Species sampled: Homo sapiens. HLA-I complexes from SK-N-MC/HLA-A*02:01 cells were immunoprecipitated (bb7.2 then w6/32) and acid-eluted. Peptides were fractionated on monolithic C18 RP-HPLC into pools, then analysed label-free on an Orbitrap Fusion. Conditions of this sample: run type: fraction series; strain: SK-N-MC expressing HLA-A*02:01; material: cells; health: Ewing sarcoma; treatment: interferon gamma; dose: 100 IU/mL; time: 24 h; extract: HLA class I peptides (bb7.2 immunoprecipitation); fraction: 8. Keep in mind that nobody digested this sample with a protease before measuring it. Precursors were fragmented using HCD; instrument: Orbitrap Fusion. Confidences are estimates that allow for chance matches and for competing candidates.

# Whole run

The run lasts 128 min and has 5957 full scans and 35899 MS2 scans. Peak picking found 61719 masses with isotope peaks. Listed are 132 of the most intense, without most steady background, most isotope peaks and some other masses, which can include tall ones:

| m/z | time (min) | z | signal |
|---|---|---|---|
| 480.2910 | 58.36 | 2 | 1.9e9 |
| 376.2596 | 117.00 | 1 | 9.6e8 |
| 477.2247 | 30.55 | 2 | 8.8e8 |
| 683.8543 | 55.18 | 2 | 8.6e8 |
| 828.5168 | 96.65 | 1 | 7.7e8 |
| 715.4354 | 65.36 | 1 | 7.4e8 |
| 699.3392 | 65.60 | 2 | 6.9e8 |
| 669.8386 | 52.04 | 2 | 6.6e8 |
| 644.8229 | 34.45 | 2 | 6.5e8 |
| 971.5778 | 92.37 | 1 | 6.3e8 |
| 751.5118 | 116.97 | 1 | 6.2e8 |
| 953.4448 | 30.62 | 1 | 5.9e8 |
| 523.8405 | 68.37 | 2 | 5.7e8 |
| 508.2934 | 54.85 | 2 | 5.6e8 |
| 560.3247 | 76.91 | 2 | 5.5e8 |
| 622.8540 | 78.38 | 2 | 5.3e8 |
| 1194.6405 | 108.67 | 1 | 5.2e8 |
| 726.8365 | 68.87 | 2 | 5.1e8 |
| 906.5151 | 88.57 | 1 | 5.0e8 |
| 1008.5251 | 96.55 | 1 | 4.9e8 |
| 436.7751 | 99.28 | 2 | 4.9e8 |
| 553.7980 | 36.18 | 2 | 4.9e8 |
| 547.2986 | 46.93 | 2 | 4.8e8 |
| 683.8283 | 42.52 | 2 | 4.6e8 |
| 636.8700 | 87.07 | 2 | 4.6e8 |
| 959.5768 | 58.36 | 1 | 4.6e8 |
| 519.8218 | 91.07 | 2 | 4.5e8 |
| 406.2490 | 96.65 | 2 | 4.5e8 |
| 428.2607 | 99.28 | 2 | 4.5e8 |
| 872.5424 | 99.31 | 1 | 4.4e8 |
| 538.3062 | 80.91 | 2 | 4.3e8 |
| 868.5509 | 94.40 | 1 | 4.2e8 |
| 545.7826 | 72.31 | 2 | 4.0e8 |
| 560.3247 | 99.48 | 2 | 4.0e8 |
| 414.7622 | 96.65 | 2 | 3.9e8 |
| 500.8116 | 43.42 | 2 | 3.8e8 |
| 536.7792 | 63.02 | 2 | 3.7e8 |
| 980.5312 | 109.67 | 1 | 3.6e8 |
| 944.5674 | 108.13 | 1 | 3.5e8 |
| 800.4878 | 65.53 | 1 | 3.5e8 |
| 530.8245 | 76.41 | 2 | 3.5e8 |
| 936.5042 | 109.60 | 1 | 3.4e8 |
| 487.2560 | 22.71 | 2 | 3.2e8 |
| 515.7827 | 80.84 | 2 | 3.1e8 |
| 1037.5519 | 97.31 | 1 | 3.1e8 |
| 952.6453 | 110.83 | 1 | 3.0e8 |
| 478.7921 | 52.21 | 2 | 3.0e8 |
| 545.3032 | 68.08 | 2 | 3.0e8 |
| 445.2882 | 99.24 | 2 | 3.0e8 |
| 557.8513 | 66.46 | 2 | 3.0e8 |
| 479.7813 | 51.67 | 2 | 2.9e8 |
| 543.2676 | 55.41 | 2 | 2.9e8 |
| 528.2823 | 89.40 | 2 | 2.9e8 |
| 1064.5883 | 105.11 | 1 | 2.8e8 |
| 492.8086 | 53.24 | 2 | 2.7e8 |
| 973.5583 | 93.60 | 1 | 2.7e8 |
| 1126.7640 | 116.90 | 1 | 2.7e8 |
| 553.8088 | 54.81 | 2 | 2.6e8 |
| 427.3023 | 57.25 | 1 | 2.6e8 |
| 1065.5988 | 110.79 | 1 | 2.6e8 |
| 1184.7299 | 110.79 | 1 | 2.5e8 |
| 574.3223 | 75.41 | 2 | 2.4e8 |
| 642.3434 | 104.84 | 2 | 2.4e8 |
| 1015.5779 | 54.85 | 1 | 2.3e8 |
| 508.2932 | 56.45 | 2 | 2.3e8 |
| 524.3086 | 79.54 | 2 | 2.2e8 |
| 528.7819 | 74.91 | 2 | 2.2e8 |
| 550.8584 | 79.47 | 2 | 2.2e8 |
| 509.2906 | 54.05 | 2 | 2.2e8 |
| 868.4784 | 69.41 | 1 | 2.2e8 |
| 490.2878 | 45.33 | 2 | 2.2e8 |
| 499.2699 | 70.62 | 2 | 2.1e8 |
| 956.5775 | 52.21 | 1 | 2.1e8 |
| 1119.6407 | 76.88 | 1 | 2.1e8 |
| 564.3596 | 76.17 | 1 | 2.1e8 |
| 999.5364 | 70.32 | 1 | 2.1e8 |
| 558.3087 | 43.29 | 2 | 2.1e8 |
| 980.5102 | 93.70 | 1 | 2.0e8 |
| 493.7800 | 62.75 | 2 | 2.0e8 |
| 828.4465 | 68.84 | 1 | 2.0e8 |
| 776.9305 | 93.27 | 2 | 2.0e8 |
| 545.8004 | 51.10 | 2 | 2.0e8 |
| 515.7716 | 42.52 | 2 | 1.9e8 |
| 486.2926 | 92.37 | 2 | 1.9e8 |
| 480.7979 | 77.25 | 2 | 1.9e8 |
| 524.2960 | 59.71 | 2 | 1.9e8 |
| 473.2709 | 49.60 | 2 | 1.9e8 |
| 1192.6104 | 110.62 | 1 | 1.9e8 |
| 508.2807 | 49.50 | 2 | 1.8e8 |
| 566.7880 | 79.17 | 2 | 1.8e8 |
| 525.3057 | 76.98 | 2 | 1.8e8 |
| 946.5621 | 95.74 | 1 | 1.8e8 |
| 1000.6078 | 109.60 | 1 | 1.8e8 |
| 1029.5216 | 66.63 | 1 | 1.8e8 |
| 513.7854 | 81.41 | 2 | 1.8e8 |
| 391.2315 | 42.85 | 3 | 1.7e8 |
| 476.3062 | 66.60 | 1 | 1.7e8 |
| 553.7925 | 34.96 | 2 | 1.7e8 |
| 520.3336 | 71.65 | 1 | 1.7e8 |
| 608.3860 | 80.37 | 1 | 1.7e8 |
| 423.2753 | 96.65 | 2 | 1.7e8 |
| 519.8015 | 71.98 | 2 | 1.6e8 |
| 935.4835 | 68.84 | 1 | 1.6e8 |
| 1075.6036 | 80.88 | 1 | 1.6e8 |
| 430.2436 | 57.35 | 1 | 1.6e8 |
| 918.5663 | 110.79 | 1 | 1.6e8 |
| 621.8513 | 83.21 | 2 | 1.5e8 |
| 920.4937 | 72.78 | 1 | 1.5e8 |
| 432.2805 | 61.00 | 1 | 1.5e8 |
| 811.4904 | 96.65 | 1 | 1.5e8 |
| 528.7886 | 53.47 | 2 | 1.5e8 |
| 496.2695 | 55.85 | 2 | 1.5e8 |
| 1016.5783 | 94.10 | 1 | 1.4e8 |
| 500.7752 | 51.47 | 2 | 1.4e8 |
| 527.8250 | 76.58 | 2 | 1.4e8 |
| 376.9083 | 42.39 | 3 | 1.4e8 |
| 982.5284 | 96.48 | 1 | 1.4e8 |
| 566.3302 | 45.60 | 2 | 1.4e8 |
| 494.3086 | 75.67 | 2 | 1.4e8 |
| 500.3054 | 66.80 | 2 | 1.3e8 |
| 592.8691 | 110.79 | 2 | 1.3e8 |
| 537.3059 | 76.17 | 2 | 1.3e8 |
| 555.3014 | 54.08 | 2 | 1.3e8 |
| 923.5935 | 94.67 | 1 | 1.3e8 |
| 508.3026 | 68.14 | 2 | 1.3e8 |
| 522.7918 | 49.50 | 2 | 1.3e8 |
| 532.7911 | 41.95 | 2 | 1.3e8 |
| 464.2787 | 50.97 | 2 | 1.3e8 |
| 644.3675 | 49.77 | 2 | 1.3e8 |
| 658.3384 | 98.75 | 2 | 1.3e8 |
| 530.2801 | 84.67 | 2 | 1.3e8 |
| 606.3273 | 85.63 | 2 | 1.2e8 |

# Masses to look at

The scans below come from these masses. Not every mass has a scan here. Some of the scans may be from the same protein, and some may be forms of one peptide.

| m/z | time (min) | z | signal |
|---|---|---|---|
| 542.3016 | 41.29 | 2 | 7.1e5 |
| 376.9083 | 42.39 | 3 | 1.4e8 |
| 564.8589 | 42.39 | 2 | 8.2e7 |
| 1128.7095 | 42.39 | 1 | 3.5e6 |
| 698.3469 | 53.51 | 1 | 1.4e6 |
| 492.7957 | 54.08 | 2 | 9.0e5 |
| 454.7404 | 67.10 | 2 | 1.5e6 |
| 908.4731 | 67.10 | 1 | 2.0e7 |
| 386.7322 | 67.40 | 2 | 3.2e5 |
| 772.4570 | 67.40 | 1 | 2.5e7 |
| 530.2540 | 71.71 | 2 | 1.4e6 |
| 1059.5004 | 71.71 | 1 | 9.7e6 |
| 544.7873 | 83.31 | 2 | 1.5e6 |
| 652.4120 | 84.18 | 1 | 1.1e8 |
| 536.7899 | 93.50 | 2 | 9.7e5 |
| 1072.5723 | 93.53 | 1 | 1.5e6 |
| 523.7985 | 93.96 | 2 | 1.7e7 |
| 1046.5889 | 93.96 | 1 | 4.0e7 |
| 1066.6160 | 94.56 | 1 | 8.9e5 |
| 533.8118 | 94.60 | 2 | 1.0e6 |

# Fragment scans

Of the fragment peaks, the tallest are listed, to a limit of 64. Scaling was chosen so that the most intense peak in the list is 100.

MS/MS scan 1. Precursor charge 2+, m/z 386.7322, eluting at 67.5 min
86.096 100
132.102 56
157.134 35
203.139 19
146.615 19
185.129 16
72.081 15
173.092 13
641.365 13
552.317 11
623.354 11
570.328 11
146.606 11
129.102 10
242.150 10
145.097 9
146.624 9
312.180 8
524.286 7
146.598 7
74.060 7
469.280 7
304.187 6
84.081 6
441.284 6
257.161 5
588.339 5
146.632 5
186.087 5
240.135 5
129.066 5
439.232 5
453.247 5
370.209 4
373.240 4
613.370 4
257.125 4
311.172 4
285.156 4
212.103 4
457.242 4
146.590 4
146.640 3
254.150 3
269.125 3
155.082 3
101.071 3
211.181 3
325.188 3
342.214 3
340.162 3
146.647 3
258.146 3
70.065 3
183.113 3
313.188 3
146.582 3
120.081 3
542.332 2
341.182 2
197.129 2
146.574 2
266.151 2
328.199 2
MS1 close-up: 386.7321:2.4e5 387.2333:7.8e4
Best candidate: ALGAGVTAL - 95%
From: Mitochondrial carrier homolog 1 (MTCH1, Q9NZJ7)
Peak labels:
132.102: y1+
203.139: y2+
304.187: y3+
588.339: y7+
185.129: b2+
242.150: b3+
313.188: b4+
370.209: b5+
469.280: b6+
570.328: b7+
641.365: b8+
552.317: b7-H2O+
623.354: b8-H2O+
157.134: a2+
342.214: a5+
441.284: a6+
542.332: a7+
613.370: a8+
101.071: internal GA-CO
129.066: internal GA
145.097: internal TA-CO
155.082: internal TA-H2O
173.092: internal TA
186.087: internal GAG
240.135: internal GVT-H2O
258.146: internal GVT
285.156: internal GAGV
72.081: imm(V)
74.060: imm(T)
86.096: imm(L/I)

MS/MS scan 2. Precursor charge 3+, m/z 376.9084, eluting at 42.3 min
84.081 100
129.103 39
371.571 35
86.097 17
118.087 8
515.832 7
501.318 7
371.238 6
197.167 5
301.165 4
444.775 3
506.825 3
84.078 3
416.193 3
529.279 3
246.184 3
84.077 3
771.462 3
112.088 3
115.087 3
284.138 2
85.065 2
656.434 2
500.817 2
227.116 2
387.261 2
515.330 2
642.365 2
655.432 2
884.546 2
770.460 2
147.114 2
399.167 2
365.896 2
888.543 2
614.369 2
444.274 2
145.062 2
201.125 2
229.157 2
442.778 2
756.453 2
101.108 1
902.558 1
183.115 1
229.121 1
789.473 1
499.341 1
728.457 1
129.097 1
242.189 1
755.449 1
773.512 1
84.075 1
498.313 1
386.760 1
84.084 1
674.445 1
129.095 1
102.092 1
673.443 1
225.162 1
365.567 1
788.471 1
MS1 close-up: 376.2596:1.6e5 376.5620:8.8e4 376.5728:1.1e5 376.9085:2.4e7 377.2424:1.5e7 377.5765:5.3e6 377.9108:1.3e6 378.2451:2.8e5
Best candidate: KLDGSRLIKV - 90%
From: Small ribosomal subunit protein eS7 (RPS7, P62081)
Peak labels:
118.087: y1+
246.184: y2+
386.760: y7++
444.274: y8++
500.817: y9++
242.189: b2+
770.460: b7+
229.157: y2-NH3+
225.162: b2-NH3+
101.108: a1+
371.238: prec-NH3+++
84.081: imm(K-NH3)
86.097: imm(L/I)
112.088: imm(R-NH3)

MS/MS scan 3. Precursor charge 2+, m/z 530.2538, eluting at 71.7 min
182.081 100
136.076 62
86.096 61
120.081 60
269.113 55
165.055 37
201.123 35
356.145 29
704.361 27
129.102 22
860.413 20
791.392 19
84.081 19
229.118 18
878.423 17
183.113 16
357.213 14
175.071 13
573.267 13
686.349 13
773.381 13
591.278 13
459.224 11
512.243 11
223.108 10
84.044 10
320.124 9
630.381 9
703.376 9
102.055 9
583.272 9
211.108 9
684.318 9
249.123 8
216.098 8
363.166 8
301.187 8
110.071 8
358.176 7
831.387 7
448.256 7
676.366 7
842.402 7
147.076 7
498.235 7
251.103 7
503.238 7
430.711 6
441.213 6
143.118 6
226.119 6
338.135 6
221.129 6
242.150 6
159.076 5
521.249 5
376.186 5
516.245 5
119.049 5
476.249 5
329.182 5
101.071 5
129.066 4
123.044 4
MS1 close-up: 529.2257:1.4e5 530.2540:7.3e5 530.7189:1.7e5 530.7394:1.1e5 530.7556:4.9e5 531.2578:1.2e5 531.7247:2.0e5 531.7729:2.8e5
Best candidate: EVFTGGISSY - 99%
From: Terminal nucleotidyltransferase 4A (TENT4A, Q5XG87)
Peak labels:
182.081: y1+
269.113: y2+
356.145: y3+
583.272: y6+
684.318: y7+
831.387: y8+
229.118: b2+
376.186: b3+
591.278: b6+
704.361: b7+
791.392: b8+
878.423: b9+
251.103: y2-H2O+
338.135: y3-H2O+
211.108: b2-H2O+
358.176: b3-H2O+
459.224: b4-H2O+
516.245: b5-H2O+
573.267: b6-H2O+
686.349: b7-H2O+
773.381: b8-H2O+
860.413: b9-H2O+
102.055: a1+
201.123: a2+
676.366: a7+
521.249: prec-H2O++
147.076: internal SS-CO
159.076: internal TG
175.071: internal SS
216.098: internal TGG
221.129: internal FT-CO
249.123: internal FT
329.182: internal TGGI
363.166: internal FTGG
84.044: imm(E-H2O)
86.096: imm(L/I)
120.081: imm(F)
136.076: imm(Y)

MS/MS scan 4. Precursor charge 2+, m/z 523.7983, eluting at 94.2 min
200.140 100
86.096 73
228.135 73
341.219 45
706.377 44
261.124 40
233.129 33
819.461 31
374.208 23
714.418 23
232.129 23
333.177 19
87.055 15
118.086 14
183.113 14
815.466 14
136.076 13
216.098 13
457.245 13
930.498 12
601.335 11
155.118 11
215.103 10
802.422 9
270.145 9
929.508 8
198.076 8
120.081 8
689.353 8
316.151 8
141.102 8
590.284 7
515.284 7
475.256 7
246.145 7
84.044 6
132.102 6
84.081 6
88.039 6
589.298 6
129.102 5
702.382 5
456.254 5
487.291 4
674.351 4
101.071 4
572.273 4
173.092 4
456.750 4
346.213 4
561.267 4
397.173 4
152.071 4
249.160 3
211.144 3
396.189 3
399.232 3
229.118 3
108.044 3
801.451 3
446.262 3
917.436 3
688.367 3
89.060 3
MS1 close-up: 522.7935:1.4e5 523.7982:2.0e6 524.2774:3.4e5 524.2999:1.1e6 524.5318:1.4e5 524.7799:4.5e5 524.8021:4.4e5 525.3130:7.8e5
Best candidate: NIIPYITNV - 99%
From: Clathrin heavy chain 1 (CLTC, Q00610)
Peak labels:
118.086: y1+
232.129: y2+
333.177: y3+
446.262: y4+
706.377: y6+
819.461: y7+
228.135: b2+
341.219: b3+
601.335: b5+
714.418: b6+
815.466: b7+
929.508: b8+
215.103: y2-NH3+
316.151: y3-NH3+
688.367: y6-H2O+
689.353: y6-NH3+
801.451: y7-H2O+
87.055: a1+
200.140: a2+
515.284: prec-NH3++
211.144: internal IP
216.098: internal TN
233.129: internal PY-CO
261.124: internal PY
374.208: internal IPY
475.256: internal PYIT
487.291: internal IIPY
589.298: internal PYITN
86.096: imm(L/I)
136.076: imm(Y)

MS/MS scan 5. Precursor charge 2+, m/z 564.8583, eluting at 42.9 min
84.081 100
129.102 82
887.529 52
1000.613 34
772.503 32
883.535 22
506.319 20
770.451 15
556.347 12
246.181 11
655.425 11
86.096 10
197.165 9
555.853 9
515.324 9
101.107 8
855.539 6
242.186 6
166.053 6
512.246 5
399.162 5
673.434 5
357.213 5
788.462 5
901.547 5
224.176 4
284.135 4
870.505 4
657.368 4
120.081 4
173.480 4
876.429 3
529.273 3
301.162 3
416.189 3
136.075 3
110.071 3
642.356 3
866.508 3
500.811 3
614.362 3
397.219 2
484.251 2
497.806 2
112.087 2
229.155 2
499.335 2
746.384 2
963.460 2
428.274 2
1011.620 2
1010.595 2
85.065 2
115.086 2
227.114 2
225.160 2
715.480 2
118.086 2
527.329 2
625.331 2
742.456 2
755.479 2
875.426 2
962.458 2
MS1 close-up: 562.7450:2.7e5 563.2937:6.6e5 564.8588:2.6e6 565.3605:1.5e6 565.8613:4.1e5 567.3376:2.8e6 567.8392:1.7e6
The same neutral mass as scan 2, in a different charge state. Shared peaks include scan 2's b2+, b7+, y1+, y2+ and y9++.
Best candidate: KLDGSRLIKV - 99%
From: Small ribosomal subunit protein eS7 (RPS7, P62081)
Peak labels:
118.086: y1+
246.181: y2+
715.480: y6+
772.503: y7+
887.529: y8+
1000.613: y9+
500.811: y9++
242.186: b2+
357.213: b3+
657.368: b6+
770.451: b7+
883.535: b8+
1011.620: b9+
506.319: b9++
229.155: y2-NH3+
755.479: y7-NH3+
870.505: y8-NH3+
224.176: b2-H2O+
225.160: b2-NH3+
866.508: b8-NH3+
497.806: b9-NH3++
101.107: a1+
742.456: a7+
855.539: a8+
555.853: prec-H2O++
556.347: prec-NH3++
301.162: internal GSR
416.189: internal DGSR
84.081: imm(K-NH3)
86.096: imm(L/I)
112.087: imm(R-NH3)

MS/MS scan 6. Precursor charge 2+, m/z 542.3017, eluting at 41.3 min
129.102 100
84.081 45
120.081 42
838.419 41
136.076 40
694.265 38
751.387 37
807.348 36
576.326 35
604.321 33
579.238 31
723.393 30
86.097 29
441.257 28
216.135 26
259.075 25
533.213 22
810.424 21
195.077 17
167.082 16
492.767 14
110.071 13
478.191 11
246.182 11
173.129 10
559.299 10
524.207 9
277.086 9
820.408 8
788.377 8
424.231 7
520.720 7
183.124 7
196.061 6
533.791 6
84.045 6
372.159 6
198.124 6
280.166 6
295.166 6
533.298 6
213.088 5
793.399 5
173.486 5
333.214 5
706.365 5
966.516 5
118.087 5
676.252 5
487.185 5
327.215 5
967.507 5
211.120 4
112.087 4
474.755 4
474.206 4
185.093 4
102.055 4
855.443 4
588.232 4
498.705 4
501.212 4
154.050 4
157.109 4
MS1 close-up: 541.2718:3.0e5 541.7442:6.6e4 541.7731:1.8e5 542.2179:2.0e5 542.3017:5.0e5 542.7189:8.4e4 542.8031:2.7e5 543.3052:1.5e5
Best candidate: RAVNYFSKV - 99%
From: Clathrin heavy chain 1 (CLTC, Q00610)
Peak labels:
118.087: y1+
246.182: y2+
333.214: y3+
327.215: b3+
441.257: b4+
604.321: b5+
751.387: b6+
838.419: b7+
966.516: b8+
211.120: b2-NH3+
424.231: b4-NH3+
820.408: b7-H2O+
474.755: b8-H2O++
576.326: a5+
723.393: a6+
810.424: a7+
533.298: prec-H2O++
533.791: prec-NH3++
84.081: imm(K-NH3)
112.087: imm(R-NH3)
120.081: imm(F)
136.076: imm(Y)

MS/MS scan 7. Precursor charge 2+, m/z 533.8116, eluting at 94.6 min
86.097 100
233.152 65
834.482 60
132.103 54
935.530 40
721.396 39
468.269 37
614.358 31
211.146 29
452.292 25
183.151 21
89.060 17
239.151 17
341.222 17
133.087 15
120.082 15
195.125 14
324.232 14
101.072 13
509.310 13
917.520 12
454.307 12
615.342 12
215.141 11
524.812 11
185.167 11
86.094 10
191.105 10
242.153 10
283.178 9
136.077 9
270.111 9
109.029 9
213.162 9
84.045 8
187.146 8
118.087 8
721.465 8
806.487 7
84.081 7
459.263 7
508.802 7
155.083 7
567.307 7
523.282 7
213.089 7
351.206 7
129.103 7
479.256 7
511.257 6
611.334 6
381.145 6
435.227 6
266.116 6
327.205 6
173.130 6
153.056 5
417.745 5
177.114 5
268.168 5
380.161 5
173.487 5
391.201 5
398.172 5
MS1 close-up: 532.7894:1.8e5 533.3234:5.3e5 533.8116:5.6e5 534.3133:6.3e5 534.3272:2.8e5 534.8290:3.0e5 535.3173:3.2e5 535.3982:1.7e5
Best candidate: PLLQGPDITL - 99%
From: Anaphase-promoting complex subunit 5 (ANAPC5, Q9UJX4)
Peak labels:
132.103: y1+
233.152: y2+
615.342: y6+
211.146: b2+
324.232: b3+
452.292: b4+
509.310: b5+
721.396: b7+
834.482: b8+
935.530: b9+
215.141: y2-H2O+
917.520: b9-H2O+
183.151: a2+
806.487: a8+
524.812: prec-H2O++
155.083: internal GP
213.089: internal PD
242.153: internal LQ
270.111: internal GPD
398.172: internal QGPD
84.045: imm(Q-NH3)
86.097: imm(L/I)
101.072: imm(Q)
Another precursor seems to contribute: VLQLPGLTQV/2 at m/z 534.33, with y1+ 118.087, b2+ 213.162, b3+ 341.222, b4+ 454.307, y6+ 614.358, b7+ 721.465

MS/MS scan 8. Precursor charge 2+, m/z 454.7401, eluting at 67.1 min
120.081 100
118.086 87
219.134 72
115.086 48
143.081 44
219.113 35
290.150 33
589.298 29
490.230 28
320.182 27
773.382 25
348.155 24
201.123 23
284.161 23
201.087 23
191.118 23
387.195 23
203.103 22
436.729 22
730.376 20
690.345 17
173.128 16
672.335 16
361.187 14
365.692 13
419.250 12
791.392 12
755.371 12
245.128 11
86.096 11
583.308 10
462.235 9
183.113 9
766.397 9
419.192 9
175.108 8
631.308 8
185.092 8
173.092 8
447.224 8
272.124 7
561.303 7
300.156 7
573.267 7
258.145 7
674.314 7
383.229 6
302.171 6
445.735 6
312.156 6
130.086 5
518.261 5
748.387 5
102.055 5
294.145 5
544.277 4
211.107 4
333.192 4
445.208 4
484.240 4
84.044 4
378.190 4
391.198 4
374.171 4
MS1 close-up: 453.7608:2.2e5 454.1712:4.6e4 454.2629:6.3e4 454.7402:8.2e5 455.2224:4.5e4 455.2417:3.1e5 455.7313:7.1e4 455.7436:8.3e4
Best candidate: AAFAEVTTV - 99%
From: Deformed epidermal autoregulatory factor 1 homolog (DEAF1, O75398)
Peak labels:
118.086: y1+
219.134: y2+
320.182: y3+
419.250: y4+
766.397: y7+
143.081: b2+
290.150: b3+
361.187: b4+
490.230: b5+
589.298: b6+
690.345: b7+
791.392: b8+
201.123: y2-H2O+
302.171: y3-H2O+
748.387: y7-H2O+
672.335: b7-H2O+
773.382: b8-H2O+
115.086: a2+
333.192: a4+
462.235: a5+
561.303: a6+
445.735: prec-H2O++
173.092: internal AE-CO
175.108: internal TT-CO
185.092: internal TT-H2O
191.118: internal AF-CO
201.087: internal AE
203.103: internal TT
219.113: internal AF
300.156: internal AEV
348.155: internal FAE
419.192: internal AFAE
447.224: internal FAEV
84.044: imm(E-H2O)
102.055: imm(E)
120.081: imm(F)

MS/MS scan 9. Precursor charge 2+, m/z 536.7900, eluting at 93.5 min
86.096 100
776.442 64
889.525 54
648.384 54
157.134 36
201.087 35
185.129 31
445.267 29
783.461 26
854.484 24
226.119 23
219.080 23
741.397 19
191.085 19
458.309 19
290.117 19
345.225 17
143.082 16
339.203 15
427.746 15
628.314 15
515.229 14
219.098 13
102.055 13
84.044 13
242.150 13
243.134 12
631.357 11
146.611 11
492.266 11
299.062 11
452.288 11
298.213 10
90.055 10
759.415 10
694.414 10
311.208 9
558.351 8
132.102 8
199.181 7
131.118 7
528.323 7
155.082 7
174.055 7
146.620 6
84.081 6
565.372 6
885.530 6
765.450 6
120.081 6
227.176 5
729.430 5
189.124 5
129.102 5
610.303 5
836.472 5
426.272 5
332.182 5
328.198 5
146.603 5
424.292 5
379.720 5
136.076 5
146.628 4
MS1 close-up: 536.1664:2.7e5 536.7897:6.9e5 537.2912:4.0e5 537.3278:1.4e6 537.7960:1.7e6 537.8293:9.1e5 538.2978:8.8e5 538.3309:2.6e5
Best candidate: SMAPGALLLEA - 99%
From: Vacuolar protein sorting-associated protein 16 homolog (VPS16, Q9H269)
Peak labels:
90.055: y1+
219.098: y2+
332.182: y3+
445.267: y4+
558.351: y5+
783.461: y8+
219.080: b2+
290.117: b3+
515.229: b6+
628.314: b7+
741.397: b8+
854.484: b9+
201.087: y2-H2O+
765.450: y8-H2O+
610.303: b7-H2O+
836.472: b9-H2O+
191.085: a2+
226.119: internal APG
242.150: internal GAL
298.213: internal ALL
339.203: internal PGAL
452.288: internal PGALL
565.372: internal PGALLL
84.044: imm(E-H2O)
86.096: imm(L/I)
102.055: imm(E)

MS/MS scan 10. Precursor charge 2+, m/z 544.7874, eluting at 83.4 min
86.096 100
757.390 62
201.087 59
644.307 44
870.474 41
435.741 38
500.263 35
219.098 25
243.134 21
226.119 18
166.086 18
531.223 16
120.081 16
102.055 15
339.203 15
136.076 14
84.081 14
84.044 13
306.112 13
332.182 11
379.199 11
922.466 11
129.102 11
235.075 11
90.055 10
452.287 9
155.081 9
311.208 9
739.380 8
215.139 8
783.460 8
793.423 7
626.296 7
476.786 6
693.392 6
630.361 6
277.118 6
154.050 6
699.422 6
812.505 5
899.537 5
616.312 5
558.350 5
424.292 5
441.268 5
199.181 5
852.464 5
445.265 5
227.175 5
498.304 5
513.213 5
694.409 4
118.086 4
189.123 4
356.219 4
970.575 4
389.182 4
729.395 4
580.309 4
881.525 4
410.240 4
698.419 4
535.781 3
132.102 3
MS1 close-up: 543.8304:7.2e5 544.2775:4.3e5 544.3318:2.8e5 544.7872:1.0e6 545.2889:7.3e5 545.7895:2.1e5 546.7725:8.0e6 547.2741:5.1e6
Relative to scan 9, the neutral mass is about 15.99 Da heavier. Recurring here: scan 9's y1+, y2+, y3+, y4+, y5+ and y8+. Shifted by that mass: that scan's b2+ to 235.075, b3+ to 306.112, b6+ to 531.223, b7+ to 644.307, b8+ to 757.390.
Best candidate: SM(ox)APGALLLEA - 99%
From: Vacuolar protein sorting-associated protein 16 homolog (VPS16, Q9H269)
Peak labels:
90.055: y1+
219.098: y2+
332.182: y3+
445.265: y4+
558.350: y5+
783.460: y8+
235.075: b2+
306.112: b3+
531.223: b6+
644.307: b7+
757.390: b8+
870.474: b9+
201.087: y2-H2O+
513.213: b6-H2O+
580.309: b7-CH4SO+
626.296: b7-H2O+
693.392: b8-CH4SO+
739.380: b8-H2O+
852.464: b9-H2O+
616.312: a7+
729.395: a8+
535.781: prec-H2O++
155.081: internal PG
199.181: internal LL-CO
215.139: internal LE-CO
226.119: internal APG
227.175: internal LL
243.134: internal LE
339.203: internal PGAL
356.219: internal LLE
452.287: internal PGALL
84.044: imm(E-H2O)
86.096: imm(L/I)
102.055: imm(E)

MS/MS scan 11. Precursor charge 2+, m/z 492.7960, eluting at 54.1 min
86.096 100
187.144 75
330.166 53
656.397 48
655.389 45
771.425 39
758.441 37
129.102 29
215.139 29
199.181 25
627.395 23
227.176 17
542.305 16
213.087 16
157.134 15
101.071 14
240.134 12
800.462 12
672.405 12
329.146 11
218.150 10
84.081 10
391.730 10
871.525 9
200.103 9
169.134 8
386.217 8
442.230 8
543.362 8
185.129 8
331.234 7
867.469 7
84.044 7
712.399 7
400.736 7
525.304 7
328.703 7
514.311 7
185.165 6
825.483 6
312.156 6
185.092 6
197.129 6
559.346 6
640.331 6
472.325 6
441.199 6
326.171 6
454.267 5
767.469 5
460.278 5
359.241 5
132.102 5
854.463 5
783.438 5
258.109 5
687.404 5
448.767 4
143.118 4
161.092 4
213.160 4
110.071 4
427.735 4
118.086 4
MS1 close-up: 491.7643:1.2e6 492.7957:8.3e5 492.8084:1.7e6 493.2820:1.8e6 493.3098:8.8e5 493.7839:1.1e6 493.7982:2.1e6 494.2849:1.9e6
Best candidate: ALQEAIRIA - 99%
From: Anaphase-promoting complex subunit 5 (ANAPC5, Q9UJX4)
Peak labels:
359.241: y3+
472.325: y4+
543.362: y5+
672.405: y6+
800.462: y7+
400.736: y7++
185.129: b2+
442.230: b4+
391.730: b7++
783.438: y7-NH3+
448.767: y8-NH3++
157.134: a2+
329.146: internal QEA
84.044: imm(E-H2O)
86.096: imm(L/I)
101.071: imm(Q)
Another precursor seems to contribute: TLDPVEKAL/2 at m/z 493.28, with y1+ 132.102, b2+ 215.139, b3+ 330.166, y3+ 331.234, y4+ 460.278, y5+ 559.346, y6+ 656.397, y7+ 771.425, b8+ 854.463

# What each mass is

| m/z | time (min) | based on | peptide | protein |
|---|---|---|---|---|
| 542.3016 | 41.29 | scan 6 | RAVNYFSKV | CLTC |
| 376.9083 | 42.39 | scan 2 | KLDGSRLIKV | RPS7 |
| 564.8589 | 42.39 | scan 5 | KLDGSRLIKV | RPS7 |
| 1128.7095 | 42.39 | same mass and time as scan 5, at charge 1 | KLDGSRLIKV | RPS7 |
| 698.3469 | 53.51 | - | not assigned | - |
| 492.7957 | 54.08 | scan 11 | ALQEAIRIA | ANAPC5 |
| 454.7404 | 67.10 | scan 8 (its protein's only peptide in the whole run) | AAFAEVTTV | DEAF1 (rests on one peptide) |
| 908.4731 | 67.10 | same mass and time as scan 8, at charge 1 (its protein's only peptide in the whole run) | AAFAEVTTV | DEAF1 (rests on one peptide) |
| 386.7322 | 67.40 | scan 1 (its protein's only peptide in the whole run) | ALGAGVTAL | MTCH1 (rests on one peptide) |
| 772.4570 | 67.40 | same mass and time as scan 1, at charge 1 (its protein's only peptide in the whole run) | ALGAGVTAL | MTCH1 (rests on one peptide) |
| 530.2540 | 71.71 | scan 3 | EVFTGGISSY | TENT4A |
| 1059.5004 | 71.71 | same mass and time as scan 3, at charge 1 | EVFTGGISSY | TENT4A |
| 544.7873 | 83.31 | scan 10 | SM(ox)APGALLLEA | VPS16 |
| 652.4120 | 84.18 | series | probably a PEG-type polymer or detergent, one of a series with steps of C2H4O | - |
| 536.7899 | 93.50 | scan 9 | SMAPGALLLEA | VPS16 |
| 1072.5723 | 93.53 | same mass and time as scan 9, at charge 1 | SMAPGALLLEA | VPS16 |
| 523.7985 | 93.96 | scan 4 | NIIPYITNV | CLTC |
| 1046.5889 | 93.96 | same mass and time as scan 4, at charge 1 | NIIPYITNV | CLTC |
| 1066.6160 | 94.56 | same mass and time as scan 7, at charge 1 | PLLQGPDITL | ANAPC5 |
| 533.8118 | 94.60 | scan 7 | PLLQGPDITL | ANAPC5 |

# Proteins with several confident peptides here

- Scans 4 and 6: 2 peptides of Clathrin heavy chain 1 (CLTC, Q00610). These scans cover residues 333-341 and 1434-1442 of its 1675 residues.
- Scans 7 and 11: 2 peptides of Anaphase-promoting complex subunit 5 (ANAPC5, Q9UJX4). These scans cover residues 66-75 and 323-331 of its 755 residues.